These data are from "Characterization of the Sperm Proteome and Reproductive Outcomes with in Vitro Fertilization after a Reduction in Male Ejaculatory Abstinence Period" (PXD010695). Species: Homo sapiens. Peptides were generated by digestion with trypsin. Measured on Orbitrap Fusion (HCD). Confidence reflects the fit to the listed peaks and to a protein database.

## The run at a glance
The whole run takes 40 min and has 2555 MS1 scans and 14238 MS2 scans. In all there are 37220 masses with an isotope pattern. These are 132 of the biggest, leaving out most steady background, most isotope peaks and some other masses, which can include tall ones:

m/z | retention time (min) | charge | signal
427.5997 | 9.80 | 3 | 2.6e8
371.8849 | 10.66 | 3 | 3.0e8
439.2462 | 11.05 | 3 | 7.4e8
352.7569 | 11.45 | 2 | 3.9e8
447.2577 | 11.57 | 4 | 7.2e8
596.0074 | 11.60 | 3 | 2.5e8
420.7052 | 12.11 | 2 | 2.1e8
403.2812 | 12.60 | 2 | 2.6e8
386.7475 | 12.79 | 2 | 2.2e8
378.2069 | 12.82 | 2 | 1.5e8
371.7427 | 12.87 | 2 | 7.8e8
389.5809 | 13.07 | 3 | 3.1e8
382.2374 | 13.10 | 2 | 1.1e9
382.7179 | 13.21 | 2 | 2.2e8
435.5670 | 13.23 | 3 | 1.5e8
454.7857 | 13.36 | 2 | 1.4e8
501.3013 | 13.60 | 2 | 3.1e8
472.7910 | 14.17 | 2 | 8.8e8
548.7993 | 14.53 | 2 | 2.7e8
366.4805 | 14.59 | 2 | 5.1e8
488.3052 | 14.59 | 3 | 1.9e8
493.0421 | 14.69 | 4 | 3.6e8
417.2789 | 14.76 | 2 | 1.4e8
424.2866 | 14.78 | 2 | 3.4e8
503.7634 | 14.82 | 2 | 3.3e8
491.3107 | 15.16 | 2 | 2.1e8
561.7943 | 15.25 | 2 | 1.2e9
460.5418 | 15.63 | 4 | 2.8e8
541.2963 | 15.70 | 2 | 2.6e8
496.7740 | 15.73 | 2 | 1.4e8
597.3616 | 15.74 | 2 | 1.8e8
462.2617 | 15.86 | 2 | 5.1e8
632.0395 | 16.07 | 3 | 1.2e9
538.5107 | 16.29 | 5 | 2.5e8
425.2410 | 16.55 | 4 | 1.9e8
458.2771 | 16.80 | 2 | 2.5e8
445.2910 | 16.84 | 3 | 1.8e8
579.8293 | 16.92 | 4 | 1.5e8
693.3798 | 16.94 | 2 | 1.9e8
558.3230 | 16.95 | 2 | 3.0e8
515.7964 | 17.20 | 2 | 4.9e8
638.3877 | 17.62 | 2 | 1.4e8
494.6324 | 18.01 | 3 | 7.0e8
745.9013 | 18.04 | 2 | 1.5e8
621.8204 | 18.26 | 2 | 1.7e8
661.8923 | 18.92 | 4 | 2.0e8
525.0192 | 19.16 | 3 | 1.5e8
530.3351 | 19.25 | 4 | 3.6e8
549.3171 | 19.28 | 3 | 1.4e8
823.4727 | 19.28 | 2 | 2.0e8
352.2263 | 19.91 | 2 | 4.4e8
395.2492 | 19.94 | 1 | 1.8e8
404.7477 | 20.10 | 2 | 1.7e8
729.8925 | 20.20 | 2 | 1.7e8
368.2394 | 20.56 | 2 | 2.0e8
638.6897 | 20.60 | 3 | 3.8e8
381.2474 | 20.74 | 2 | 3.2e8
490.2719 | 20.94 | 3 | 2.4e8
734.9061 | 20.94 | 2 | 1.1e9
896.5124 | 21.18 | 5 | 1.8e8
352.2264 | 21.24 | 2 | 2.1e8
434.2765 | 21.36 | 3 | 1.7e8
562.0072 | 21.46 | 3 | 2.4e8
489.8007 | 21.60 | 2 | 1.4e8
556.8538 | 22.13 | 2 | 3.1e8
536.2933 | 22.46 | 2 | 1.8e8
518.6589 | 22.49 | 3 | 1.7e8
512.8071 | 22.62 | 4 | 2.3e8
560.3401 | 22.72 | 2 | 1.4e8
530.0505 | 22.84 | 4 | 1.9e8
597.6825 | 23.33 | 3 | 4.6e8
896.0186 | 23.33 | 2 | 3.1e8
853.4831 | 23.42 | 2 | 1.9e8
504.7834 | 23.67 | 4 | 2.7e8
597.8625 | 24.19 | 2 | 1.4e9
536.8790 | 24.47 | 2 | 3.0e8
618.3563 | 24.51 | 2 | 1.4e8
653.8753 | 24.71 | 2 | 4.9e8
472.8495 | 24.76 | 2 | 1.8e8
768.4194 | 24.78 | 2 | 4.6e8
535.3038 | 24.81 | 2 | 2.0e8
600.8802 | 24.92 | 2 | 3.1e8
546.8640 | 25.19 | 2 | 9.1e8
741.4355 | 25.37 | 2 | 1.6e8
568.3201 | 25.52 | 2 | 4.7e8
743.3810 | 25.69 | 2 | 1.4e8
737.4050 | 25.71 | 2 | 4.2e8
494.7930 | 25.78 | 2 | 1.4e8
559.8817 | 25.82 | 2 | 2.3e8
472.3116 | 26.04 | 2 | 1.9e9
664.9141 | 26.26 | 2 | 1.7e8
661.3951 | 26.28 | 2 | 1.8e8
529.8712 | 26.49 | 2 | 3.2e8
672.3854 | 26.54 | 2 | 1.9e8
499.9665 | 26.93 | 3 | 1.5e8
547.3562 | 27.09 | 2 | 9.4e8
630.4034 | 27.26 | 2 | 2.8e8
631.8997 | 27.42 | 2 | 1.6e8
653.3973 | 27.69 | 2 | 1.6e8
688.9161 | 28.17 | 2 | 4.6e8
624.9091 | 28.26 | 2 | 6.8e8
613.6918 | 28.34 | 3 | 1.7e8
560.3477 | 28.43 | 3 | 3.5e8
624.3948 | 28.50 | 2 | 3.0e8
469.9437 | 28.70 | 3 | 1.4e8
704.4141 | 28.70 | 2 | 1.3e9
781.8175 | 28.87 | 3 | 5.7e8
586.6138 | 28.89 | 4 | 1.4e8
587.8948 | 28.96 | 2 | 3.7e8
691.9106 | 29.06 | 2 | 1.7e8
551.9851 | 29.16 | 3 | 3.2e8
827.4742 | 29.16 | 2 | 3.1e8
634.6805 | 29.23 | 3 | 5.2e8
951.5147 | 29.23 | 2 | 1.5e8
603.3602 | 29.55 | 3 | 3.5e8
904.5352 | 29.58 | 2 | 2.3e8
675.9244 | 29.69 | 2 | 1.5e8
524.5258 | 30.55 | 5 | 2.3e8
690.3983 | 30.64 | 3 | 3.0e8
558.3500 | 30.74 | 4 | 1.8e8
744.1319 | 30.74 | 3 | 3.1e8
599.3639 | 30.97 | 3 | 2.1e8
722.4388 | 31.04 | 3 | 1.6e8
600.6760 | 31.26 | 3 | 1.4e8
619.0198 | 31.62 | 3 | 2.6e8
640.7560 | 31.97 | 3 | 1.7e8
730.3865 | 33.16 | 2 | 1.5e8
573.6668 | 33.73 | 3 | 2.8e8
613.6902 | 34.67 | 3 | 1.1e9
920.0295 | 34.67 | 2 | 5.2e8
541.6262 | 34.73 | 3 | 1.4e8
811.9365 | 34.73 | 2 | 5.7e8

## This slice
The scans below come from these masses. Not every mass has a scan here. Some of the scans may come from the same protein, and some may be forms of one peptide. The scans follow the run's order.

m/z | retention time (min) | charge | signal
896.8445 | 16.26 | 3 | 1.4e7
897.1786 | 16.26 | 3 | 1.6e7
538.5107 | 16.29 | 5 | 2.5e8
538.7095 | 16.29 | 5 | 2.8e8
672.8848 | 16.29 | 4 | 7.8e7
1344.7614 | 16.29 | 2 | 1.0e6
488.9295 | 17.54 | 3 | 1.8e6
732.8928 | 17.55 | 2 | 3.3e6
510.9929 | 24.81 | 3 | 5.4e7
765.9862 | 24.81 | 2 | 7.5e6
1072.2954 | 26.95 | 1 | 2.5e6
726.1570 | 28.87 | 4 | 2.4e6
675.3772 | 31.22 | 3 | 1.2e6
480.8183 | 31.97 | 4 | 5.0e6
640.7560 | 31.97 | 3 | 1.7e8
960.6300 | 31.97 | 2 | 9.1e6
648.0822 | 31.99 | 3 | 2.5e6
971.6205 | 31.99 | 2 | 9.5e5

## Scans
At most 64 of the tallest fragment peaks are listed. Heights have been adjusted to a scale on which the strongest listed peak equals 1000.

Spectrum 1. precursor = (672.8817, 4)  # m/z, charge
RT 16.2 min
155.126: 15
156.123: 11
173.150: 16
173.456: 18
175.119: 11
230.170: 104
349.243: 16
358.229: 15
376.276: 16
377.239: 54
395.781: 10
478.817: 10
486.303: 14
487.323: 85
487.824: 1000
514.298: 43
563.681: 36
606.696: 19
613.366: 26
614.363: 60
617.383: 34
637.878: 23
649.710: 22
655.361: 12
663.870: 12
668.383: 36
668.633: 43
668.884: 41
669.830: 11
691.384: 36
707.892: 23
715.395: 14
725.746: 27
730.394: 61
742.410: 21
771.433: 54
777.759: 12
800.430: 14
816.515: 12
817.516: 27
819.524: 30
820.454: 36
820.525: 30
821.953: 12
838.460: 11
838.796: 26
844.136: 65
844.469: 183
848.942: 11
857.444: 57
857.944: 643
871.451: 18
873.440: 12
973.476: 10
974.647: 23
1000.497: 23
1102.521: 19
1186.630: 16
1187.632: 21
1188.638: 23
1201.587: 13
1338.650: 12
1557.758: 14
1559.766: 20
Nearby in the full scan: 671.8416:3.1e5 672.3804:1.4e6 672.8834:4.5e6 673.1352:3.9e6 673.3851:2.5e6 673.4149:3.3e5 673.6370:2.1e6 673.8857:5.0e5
Peak identities: 376.276 = y1+ +K(+229.16) | 395.781 = y3++ +GK(+229.16) | 974.647 = y5+ +PS | 487.824 = y5++ | 637.878 = y8++ +GQD | 816.515 = y9++ +K(+229.16) | 563.681 = y10+++ +G | 606.696 = y11+++ +E | 649.710 = y12+++ +E | 725.746 = y14+++ +VE | 771.433 = y15+++ +H | 377.239 = b1+ +(+229.16)-F | 514.298 = b2+ +H | 613.366 = b3+ +V | 742.410 = b4+ +E | 871.451 = b5+ +E | 1000.497 = b6+ +E | 707.892 = b8++ +GK(+229.16) | 800.430 = b10++ +GQ | 857.944 = b11++ +D | 478.817 = y5-H2O++ | 848.942 = b11-H2O++ | 349.243 = a1+ | 486.303 = a2+ | 668.383 = precursor-H2O++++ | 668.633 = precursor-NH3++++ | 230.170 = whole tag | 668.884 = precursor-NH3++++ M+1
Peptide matches:
1. (+229.16)-FHVEEEGK(+229.16)GQDPSGK(+229.16)K(+229.16): confident, 99%
Source protein: Phosphoglycerate kinase 2 (PGK2, P07205)

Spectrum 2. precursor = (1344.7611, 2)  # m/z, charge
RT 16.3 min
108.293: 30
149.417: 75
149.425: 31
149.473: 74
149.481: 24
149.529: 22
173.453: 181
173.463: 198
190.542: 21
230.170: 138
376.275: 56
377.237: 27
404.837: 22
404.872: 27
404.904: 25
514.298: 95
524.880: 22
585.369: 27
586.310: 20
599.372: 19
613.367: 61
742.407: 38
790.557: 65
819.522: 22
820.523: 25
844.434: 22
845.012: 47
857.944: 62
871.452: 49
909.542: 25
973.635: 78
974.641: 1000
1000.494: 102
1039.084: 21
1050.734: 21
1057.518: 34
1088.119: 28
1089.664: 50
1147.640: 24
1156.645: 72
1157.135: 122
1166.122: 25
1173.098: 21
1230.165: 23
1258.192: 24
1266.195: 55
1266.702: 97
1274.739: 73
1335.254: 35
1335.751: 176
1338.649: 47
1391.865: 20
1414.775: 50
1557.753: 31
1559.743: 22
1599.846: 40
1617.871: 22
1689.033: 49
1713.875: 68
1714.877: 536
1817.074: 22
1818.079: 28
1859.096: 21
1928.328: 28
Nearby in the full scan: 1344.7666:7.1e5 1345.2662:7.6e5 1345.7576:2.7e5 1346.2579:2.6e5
The same neutral mass as scan 1, in a different charge state and at about the same time. Recurring here: that scan's b2+, b3+, b4+, b5+, b6+, b11++, y1+ and y5+.
Peak identities: 376.275 = y1+ +K(+229.16) | 790.557 = y3+ +GK(+229.16) | 974.641 = y5+ +PS | 1089.664 = y6+ +D | 1274.739 = y8+ +GQ | 1689.033 = y10+ +GK(+229.16) | 845.012 = y10++ | 1818.079 = y11+ +E | 909.542 = y11++ | 1088.119 = y14++ +VEE | 1156.645 = y15++ +H | 377.237 = b1+ +(+229.16)-F | 514.298 = b2+ +H | 613.367 = b3+ +V | 742.407 = b4+ +E | 871.452 = b5+ +E | 1000.494 = b6+ +E | 1057.518 = b7+ +G | 1414.775 = b8+ +K(+229.16) | 1599.846 = b10+ +GQ | 1714.877 = b11+ +D | 857.944 = b11++ | 1157.135 = b15++ | 1147.640 = y15-H2O++ | 585.369 = a3+ | 1335.751 = precursor-H2O++ | 599.372 = int. PSGK(+229.16) | 230.170 = whole tag
Peptide matches:
1. (+229.16)-FHVEEEGK(+229.16)GQDPSGK(+229.16)K(+229.16): confident, 99%
Source protein: Phosphoglycerate kinase 2 (PGK2, P07205)

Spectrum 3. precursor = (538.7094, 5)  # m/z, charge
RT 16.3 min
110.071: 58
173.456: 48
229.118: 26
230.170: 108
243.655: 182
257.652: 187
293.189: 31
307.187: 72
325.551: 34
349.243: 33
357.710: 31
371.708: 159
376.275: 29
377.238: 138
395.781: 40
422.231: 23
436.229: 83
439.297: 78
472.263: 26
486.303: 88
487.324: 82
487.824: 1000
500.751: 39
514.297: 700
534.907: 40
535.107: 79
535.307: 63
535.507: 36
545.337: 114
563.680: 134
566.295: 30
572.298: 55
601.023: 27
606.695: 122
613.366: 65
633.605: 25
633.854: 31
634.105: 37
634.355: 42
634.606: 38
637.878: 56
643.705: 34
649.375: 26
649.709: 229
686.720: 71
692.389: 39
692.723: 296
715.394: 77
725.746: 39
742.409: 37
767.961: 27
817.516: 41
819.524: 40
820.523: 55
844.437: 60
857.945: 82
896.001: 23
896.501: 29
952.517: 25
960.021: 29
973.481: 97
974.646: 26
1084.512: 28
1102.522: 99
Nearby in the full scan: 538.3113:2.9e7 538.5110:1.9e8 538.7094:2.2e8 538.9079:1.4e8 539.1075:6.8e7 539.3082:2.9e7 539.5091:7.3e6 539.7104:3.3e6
Peak identities: 376.275 = y1+ +K(+229.16) | 395.781 = y3++ +GK(+229.16) | 439.297 = y4++ +S | 974.646 = y5+ +P | 487.824 = y5++ | 325.551 = y5+++ | 545.337 = y6++ +D | 637.878 = y8++ +GQ | 563.680 = y10+++ +GK(+229.16) | 606.695 = y11+++ +E | 649.709 = y12+++ +E | 692.723 = y13+++ +E | 725.746 = y14+++ +V | 377.238 = b1+ +(+229.16)-F | 514.297 = b2+ +H | 257.652 = b2++ | 613.366 = b3+ +V | 307.187 = b3++ | 742.409 = b4+ +E | 371.708 = b4++ | 436.229 = b5++ +E | 500.751 = b6++ +E | 472.263 = b8+++ +GK(+229.16) | 857.945 = b11++ +GQD | 572.298 = b11+++ | 349.243 = a1+ | 486.303 = a2+ | 534.907 = precursor-H2O^5 | 535.107 = precursor-NH3^5 | 229.118 = int. VE | 110.071 = immonium H | 230.170 = whole tag | 535.307 = precursor-NH3^5 M+1 | 535.507 = precursor-NH3^5 M+2
Peptide matches:
1. (+229.16)-FHVEEEGK(+229.16)GQDPSGK(+229.16)K(+229.16) at M+1: confident, 99%
Source protein: Phosphoglycerate kinase 2 (PGK2, P07205)

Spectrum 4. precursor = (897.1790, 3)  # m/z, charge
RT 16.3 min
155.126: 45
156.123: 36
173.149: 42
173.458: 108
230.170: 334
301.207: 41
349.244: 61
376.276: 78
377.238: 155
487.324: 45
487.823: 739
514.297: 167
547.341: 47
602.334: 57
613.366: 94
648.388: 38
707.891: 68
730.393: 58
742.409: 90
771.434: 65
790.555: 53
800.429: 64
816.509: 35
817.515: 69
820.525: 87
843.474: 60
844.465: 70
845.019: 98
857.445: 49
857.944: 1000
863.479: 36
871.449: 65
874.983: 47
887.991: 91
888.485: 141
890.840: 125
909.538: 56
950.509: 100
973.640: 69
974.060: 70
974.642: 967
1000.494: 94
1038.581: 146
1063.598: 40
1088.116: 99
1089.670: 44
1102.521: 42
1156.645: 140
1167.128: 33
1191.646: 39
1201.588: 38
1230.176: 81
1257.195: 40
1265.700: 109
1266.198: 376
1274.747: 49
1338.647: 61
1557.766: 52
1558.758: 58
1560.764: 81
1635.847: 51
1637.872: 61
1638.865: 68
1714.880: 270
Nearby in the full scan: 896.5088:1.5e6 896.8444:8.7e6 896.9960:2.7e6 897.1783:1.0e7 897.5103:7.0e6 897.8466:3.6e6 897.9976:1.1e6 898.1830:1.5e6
Peak identities: 376.276 = y1+ +K(+229.16) | 790.555 = y3+ +GK(+229.16) | 974.642 = y5+ +PS | 487.823 = y5++ | 1089.670 = y6+ +D | 1274.747 = y8+ +GQ | 816.509 = y9++ +K(+229.16) | 845.019 = y10++ +G | 909.538 = y11++ +E | 974.060 = y12++ +E | 1038.581 = y13++ +E | 1088.116 = y14++ +V | 1156.645 = y15++ +H | 771.434 = y15+++ | 377.238 = b1+ +(+229.16)-F | 514.297 = b2+ +H | 613.366 = b3+ +V | 742.409 = b4+ +E | 871.449 = b5+ +E | 1000.494 = b6+ +E | 707.891 = b8++ +GK(+229.16) | 800.429 = b10++ +GQ | 1714.880 = b11+ +D | 857.944 = b11++ | 349.244 = a1+ | 890.840 = precursor-H2O+++ | 230.170 = whole tag
Peptide matches:
1. (+229.16)-FHVEEEGK(+229.16)GQDPSGK(+229.16)K(+229.16) at M+1: confident, 99%
Source protein: Phosphoglycerate kinase 2 (PGK2, P07205)

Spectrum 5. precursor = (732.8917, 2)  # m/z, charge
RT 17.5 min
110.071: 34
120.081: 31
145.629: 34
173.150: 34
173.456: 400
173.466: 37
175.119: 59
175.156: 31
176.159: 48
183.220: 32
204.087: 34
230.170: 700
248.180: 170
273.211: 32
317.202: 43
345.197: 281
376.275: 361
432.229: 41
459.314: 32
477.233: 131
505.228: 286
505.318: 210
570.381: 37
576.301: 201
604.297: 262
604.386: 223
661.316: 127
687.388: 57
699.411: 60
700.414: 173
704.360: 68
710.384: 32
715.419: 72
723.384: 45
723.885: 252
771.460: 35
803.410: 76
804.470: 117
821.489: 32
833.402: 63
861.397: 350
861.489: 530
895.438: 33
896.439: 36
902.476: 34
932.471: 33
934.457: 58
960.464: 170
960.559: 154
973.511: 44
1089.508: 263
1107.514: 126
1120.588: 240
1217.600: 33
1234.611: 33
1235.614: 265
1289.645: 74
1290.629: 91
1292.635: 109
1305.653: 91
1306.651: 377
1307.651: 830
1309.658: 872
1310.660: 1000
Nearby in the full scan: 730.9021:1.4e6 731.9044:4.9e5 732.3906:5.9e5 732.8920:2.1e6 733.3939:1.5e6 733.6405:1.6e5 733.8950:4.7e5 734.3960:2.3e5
Peak identities: 376.275 = y1+ +K(+229.16) | 505.318 = y2+ +E | 604.386 = y3+ +V | 804.470 = y5+ +AE | 861.489 = y6+ +G | 960.559 = y7+ +V | 1120.588 = y8+ +C(+57.02) | 345.197 = b1+ +(+229.16)-D | 505.228 = b2+ +C(+57.02) | 604.297 = b3+ +V | 661.316 = b4+ +G | 861.397 = b6+ +AE | 960.464 = b7+ +V | 1089.508 = b8+ +E | 715.419 = y4-H2O+ | 317.202 = a1+ | 477.233 = a2+ | 576.301 = a3+ | 833.402 = a6+ | 932.471 = a7+ | 723.885 = precursor-H2O++ | 230.170 = whole tag
Peptide matches:
1. (+229.16)-DC(+57.02)VGAEVEK(+229.16): confident, 99%
Source protein: Phosphoglycerate kinase 2 (PGK2, P07205)

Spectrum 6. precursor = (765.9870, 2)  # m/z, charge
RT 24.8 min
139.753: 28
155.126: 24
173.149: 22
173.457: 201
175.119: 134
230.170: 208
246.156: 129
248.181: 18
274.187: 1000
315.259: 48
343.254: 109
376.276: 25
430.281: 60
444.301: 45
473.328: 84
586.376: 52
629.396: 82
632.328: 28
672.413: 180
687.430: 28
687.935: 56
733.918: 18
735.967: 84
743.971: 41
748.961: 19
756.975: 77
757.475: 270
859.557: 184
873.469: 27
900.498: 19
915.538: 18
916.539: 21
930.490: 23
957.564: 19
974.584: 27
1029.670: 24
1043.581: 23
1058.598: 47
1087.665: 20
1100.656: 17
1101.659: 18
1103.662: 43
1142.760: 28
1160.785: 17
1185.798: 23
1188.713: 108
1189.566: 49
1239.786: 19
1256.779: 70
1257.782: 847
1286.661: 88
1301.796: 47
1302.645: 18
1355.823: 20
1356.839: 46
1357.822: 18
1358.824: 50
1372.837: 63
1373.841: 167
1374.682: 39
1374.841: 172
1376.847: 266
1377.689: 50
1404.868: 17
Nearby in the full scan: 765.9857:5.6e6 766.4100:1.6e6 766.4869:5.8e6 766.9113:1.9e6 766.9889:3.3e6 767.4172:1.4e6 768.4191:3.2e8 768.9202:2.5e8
Peak identities: 175.119 = y1+ +R | 274.187 = y2+ +V | 859.557 = y5+ +K(+229.16)LD | 430.281 = y5++ | 974.584 = y6+ +D | 1087.665 = y7+ +L | 1188.713 = y8+ +T | 343.254 = b1+ +(+229.16)-L | 444.301 = b2+ +T | 672.413 = b4+ +LD | 1029.670 = b5+ +K(+229.16) | 1142.760 = b6+ +L | 1257.782 = b7+ +D | 629.396 = b7++ | 1356.839 = b8+ +V | 957.564 = y6-NH3+ | 315.259 = a1+ | 756.975 = precursor-H2O++ | 757.475 = precursor-NH3++ | 586.376 = int. LDK(+229.16) | 230.170 = whole tag
Peptide matches:
1. (+229.16)-LTLDK(+229.16)LDVR: confident, 99%
Source protein: Phosphoglycerate kinase 2 (PGK2, P07205)

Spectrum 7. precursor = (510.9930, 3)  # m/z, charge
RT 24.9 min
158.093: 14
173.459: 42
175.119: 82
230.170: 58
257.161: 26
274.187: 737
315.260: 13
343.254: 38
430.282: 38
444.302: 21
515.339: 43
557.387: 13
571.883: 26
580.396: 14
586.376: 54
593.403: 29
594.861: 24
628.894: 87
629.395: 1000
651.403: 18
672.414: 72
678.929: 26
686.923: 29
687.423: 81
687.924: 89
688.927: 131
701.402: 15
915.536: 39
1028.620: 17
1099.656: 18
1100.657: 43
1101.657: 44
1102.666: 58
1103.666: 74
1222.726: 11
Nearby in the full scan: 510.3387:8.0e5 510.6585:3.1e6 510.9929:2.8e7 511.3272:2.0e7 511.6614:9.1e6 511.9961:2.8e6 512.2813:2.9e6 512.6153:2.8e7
The same neutral mass as scan 6, at another charge and at about the same time. Shared peaks include scan 6's b1+, b2+, b4+, b7++, y1+, y2+ and y5++.
Peak identities: 175.119 = y1+ +R | 274.187 = y2+ +V | 430.282 = y5++ +K(+229.16)LD | 594.861 = y8++ +TLD | 343.254 = b1+ +(+229.16)-L | 444.302 = b2+ +T | 557.387 = b3+ +L | 672.414 = b4+ +D | 515.339 = b5++ +K(+229.16) | 571.883 = b6++ +L | 629.395 = b7++ +D | 678.929 = b8++ +V | 158.093 = y1-NH3+ | 257.161 = y2-NH3+ | 315.260 = a1+ | 586.376 = int. LDK(+229.16) | 687.423 = int. TLDK(+229.16) | 701.402 = int. DK(+229.16)LD | 230.170 = whole tag
Peptide matches:
1. (+229.16)-LTLDK(+229.16)LDVR: confident, 99%
Source protein: Phosphoglycerate kinase 2 (PGK2, P07205)

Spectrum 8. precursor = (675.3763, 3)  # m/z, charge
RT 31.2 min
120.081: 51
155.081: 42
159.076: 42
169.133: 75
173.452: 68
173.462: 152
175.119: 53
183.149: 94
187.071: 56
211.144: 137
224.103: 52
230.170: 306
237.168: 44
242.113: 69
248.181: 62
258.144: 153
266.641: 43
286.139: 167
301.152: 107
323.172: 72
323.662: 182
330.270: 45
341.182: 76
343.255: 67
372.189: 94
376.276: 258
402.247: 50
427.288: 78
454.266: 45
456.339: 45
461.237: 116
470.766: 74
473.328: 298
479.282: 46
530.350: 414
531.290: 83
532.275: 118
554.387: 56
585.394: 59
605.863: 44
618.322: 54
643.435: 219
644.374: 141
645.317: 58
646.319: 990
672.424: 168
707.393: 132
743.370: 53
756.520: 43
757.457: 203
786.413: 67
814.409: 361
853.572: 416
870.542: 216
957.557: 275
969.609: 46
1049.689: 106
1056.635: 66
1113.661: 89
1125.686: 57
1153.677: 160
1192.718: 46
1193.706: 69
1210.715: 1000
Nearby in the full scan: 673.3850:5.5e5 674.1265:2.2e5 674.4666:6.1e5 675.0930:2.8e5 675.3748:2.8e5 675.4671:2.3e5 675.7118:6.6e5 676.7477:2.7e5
Peak identities: 175.119 = y1+ +R | 402.247 = y3+ +NL | 531.290 = y4+ +E | 644.374 = y5+ +L | 757.457 = y6+ +L | 870.542 = y7+ +I | 969.609 = y8+ +V | 1056.635 = y9+ +S | 1113.661 = y10+ +G | 1210.715 = y11+ +P | 605.863 = y11++ | 461.237 = b2+ +(+229.16)-AC(+57.02) | 532.275 = b3+ +A | 646.319 = b4+ +N | 743.370 = b5+ +P | 814.409 = b6+ +A | 618.322 = a4+ | 786.413 = a6+ | 155.081 = int. PG | 224.103 = int. PGS-H2O | 242.113 = int. PGS | 323.172 = int. PAPG | 341.182 = int. PGSV | 454.266 = int. PGSVI | 230.170 = whole tag
Peptide matches:
1. (+229.16)-AC(+57.02)ANPAPGSVILLENLR: confident, 99%
Source protein: Phosphoglycerate kinase 2 (PGK2, P07205)

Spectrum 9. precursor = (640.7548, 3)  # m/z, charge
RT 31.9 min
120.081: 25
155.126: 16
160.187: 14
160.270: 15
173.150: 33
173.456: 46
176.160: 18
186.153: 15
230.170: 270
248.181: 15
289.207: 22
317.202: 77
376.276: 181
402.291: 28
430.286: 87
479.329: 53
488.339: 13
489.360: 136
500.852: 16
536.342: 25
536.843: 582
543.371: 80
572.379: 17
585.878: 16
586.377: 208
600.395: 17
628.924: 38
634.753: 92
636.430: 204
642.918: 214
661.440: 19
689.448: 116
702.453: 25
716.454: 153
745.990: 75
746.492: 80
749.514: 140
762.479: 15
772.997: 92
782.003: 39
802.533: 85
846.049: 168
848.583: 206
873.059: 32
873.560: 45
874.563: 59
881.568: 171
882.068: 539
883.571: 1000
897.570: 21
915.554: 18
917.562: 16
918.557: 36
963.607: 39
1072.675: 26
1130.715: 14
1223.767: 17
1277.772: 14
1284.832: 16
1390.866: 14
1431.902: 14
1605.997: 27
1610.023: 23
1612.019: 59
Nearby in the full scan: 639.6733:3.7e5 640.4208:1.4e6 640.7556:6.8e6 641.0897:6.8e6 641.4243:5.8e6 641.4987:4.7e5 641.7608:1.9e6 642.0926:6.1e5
Peak identities: 376.276 = y1+ +K(+229.16) | 489.360 = y2+ +L | 636.430 = y3+ +F | 749.514 = y4+ +L | 848.583 = y5+ +V | 963.607 = y6+ +D | 689.448 = y8++ +GK(+229.16) | 745.990 = y9++ +L | 802.533 = y10++ +L | 317.202 = b1+ +(+229.16)-S | 430.286 = b2+ +L | 543.371 = b3+ +L | 600.395 = b4+ +G | 479.329 = b5++ +K(+229.16) | 1072.675 = b6+ +D | 536.843 = b6++ | 586.377 = b7++ +V | 1284.832 = b8+ +L | 642.918 = b8++ | 1431.902 = b9+ +F | 716.454 = b9++ | 772.997 = b10++ +L | 289.207 = a1+ | 402.291 = a2+ | 634.753 = precursor-H2O+++ | 120.081 = immonium F | 230.170 = whole tag | 746.492 = y9++ M+1
Peptide matches:
1. (+229.16)-SLLGK(+229.16)DVLFLK(+229.16): confident, 99%
Source protein: Phosphoglycerate kinase 2 (PGK2, P07205) (or a close relative)

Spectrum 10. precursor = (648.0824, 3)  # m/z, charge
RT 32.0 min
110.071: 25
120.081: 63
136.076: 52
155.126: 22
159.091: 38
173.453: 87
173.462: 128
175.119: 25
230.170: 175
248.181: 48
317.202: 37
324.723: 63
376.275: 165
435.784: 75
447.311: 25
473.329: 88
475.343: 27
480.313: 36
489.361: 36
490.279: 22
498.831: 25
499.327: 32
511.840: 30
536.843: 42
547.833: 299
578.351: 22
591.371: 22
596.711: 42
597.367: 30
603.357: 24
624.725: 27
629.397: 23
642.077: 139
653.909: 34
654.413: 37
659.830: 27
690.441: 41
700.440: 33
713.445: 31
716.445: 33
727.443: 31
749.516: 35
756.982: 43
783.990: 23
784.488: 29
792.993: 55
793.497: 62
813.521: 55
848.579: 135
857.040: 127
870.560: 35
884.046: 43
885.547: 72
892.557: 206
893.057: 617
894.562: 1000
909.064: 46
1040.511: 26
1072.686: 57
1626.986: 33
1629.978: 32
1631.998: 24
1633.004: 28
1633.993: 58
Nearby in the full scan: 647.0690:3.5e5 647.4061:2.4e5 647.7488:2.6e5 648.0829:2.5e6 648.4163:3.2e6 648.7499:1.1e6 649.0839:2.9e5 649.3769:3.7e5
Peak identities: no assignments
Peptide matches: no confident match

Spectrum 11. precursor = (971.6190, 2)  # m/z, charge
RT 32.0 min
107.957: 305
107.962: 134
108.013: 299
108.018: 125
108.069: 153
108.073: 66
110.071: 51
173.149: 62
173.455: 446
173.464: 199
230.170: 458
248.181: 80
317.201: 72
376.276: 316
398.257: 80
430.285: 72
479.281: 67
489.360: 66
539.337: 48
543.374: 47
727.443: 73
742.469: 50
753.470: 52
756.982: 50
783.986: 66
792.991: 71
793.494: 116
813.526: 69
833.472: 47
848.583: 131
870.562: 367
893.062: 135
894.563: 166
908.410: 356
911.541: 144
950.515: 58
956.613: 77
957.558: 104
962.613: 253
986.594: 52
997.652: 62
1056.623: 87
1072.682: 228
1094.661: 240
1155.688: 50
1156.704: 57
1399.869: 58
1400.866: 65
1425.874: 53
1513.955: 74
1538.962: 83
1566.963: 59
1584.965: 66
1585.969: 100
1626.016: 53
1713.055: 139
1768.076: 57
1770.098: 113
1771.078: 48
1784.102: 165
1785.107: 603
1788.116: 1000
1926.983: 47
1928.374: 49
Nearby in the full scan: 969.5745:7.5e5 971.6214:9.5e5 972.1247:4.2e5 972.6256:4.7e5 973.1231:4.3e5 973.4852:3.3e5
Against scan 9, this peptide measures about 21.98 Da heavier. Shared peaks include scan 9's b1+, b2+, b3+, y1+, y2+ and y5+. Shifted by that mass, divided by the ion's charge: that scan's b6+ to 1094.661, b9++ to 727.443, b10++ to 783.986, y9++ to 756.982, y10++ to 813.526.
Peak identities: 376.276 = y1+ +K(+229.16) | 489.360 = y2+ +L | 848.583 = y5+ +VLF | 1399.869 = y8+ +GK(+229.16)D(+21.98) | 756.982 = y9++ +L | 813.526 = y10++ +L | 317.201 = b1+ +(+229.16)-S | 430.285 = b2+ +L | 543.374 = b3+ +L | 1094.661 = b6+ +GK(+229.16)D(+21.98) | 727.443 = b9++ +VLF | 1566.963 = b10+ +L | 783.986 = b10++ | 1538.962 = a10+ | 962.613 = precursor-H2O++ | 230.170 = whole tag | 1400.866 = y8+ M+1
Peptide matches:
1. (+229.16)-SLLGK(+229.16)DVLFLK(+229.16) plus a sodium ion in place of a proton (+21.982 Da), site not determined: probable, 90%
Source protein: Phosphoglycerate kinase 2 (PGK2, P07205) (or a close relative)

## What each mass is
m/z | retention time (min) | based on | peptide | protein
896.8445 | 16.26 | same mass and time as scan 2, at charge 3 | (+229.16)-FHVEEEGK(+229.16)GQDPSGK(+229.16)K(+229.16) | PGK2
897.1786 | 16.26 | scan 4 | (+229.16)-FHVEEEGK(+229.16)GQDPSGK(+229.16)K(+229.16) at M+1 | PGK2
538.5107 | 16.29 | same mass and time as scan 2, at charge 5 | (+229.16)-FHVEEEGK(+229.16)GQDPSGK(+229.16)K(+229.16) | PGK2
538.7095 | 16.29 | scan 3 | (+229.16)-FHVEEEGK(+229.16)GQDPSGK(+229.16)K(+229.16) at M+1 | PGK2
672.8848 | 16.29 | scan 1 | (+229.16)-FHVEEEGK(+229.16)GQDPSGK(+229.16)K(+229.16) | PGK2
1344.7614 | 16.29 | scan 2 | (+229.16)-FHVEEEGK(+229.16)GQDPSGK(+229.16)K(+229.16) | PGK2
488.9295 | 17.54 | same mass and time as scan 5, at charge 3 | (+229.16)-DC(+57.02)VGAEVEK(+229.16) | PGK2
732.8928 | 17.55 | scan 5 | (+229.16)-DC(+57.02)VGAEVEK(+229.16) | PGK2
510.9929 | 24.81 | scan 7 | (+229.16)-LTLDK(+229.16)LDVR | PGK2
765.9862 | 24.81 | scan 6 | (+229.16)-LTLDK(+229.16)LDVR | PGK2
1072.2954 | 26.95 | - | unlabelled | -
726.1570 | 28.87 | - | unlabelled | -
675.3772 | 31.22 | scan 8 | (+229.16)-AC(+57.02)ANPAPGSVILLENLR | PGK2
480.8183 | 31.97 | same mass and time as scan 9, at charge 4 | (+229.16)-SLLGK(+229.16)DVLFLK(+229.16) | PGK2 (or a close relative)
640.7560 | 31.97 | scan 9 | (+229.16)-SLLGK(+229.16)DVLFLK(+229.16) | PGK2 (or a close relative)
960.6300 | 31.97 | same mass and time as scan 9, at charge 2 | (+229.16)-SLLGK(+229.16)DVLFLK(+229.16) | PGK2 (or a close relative)
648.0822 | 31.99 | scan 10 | unlabelled | -
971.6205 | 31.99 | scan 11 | (+229.16)-SLLGK(+229.16)DVLFLK(+229.16) with a sodium ion in place of a proton (+21.982 Da); the site is not settled | PGK2 (or a close relative)

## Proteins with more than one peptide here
- Scans 1, 2, 3, 4, 5, 6, 7, 8, 9 and 11: 5 peptides of Phosphoglycerate kinase 2 (PGK2, P07205). These scans cover residues 7-15 and 87-139 of its 417 residues. 1 of the peptides could also come from a close relative.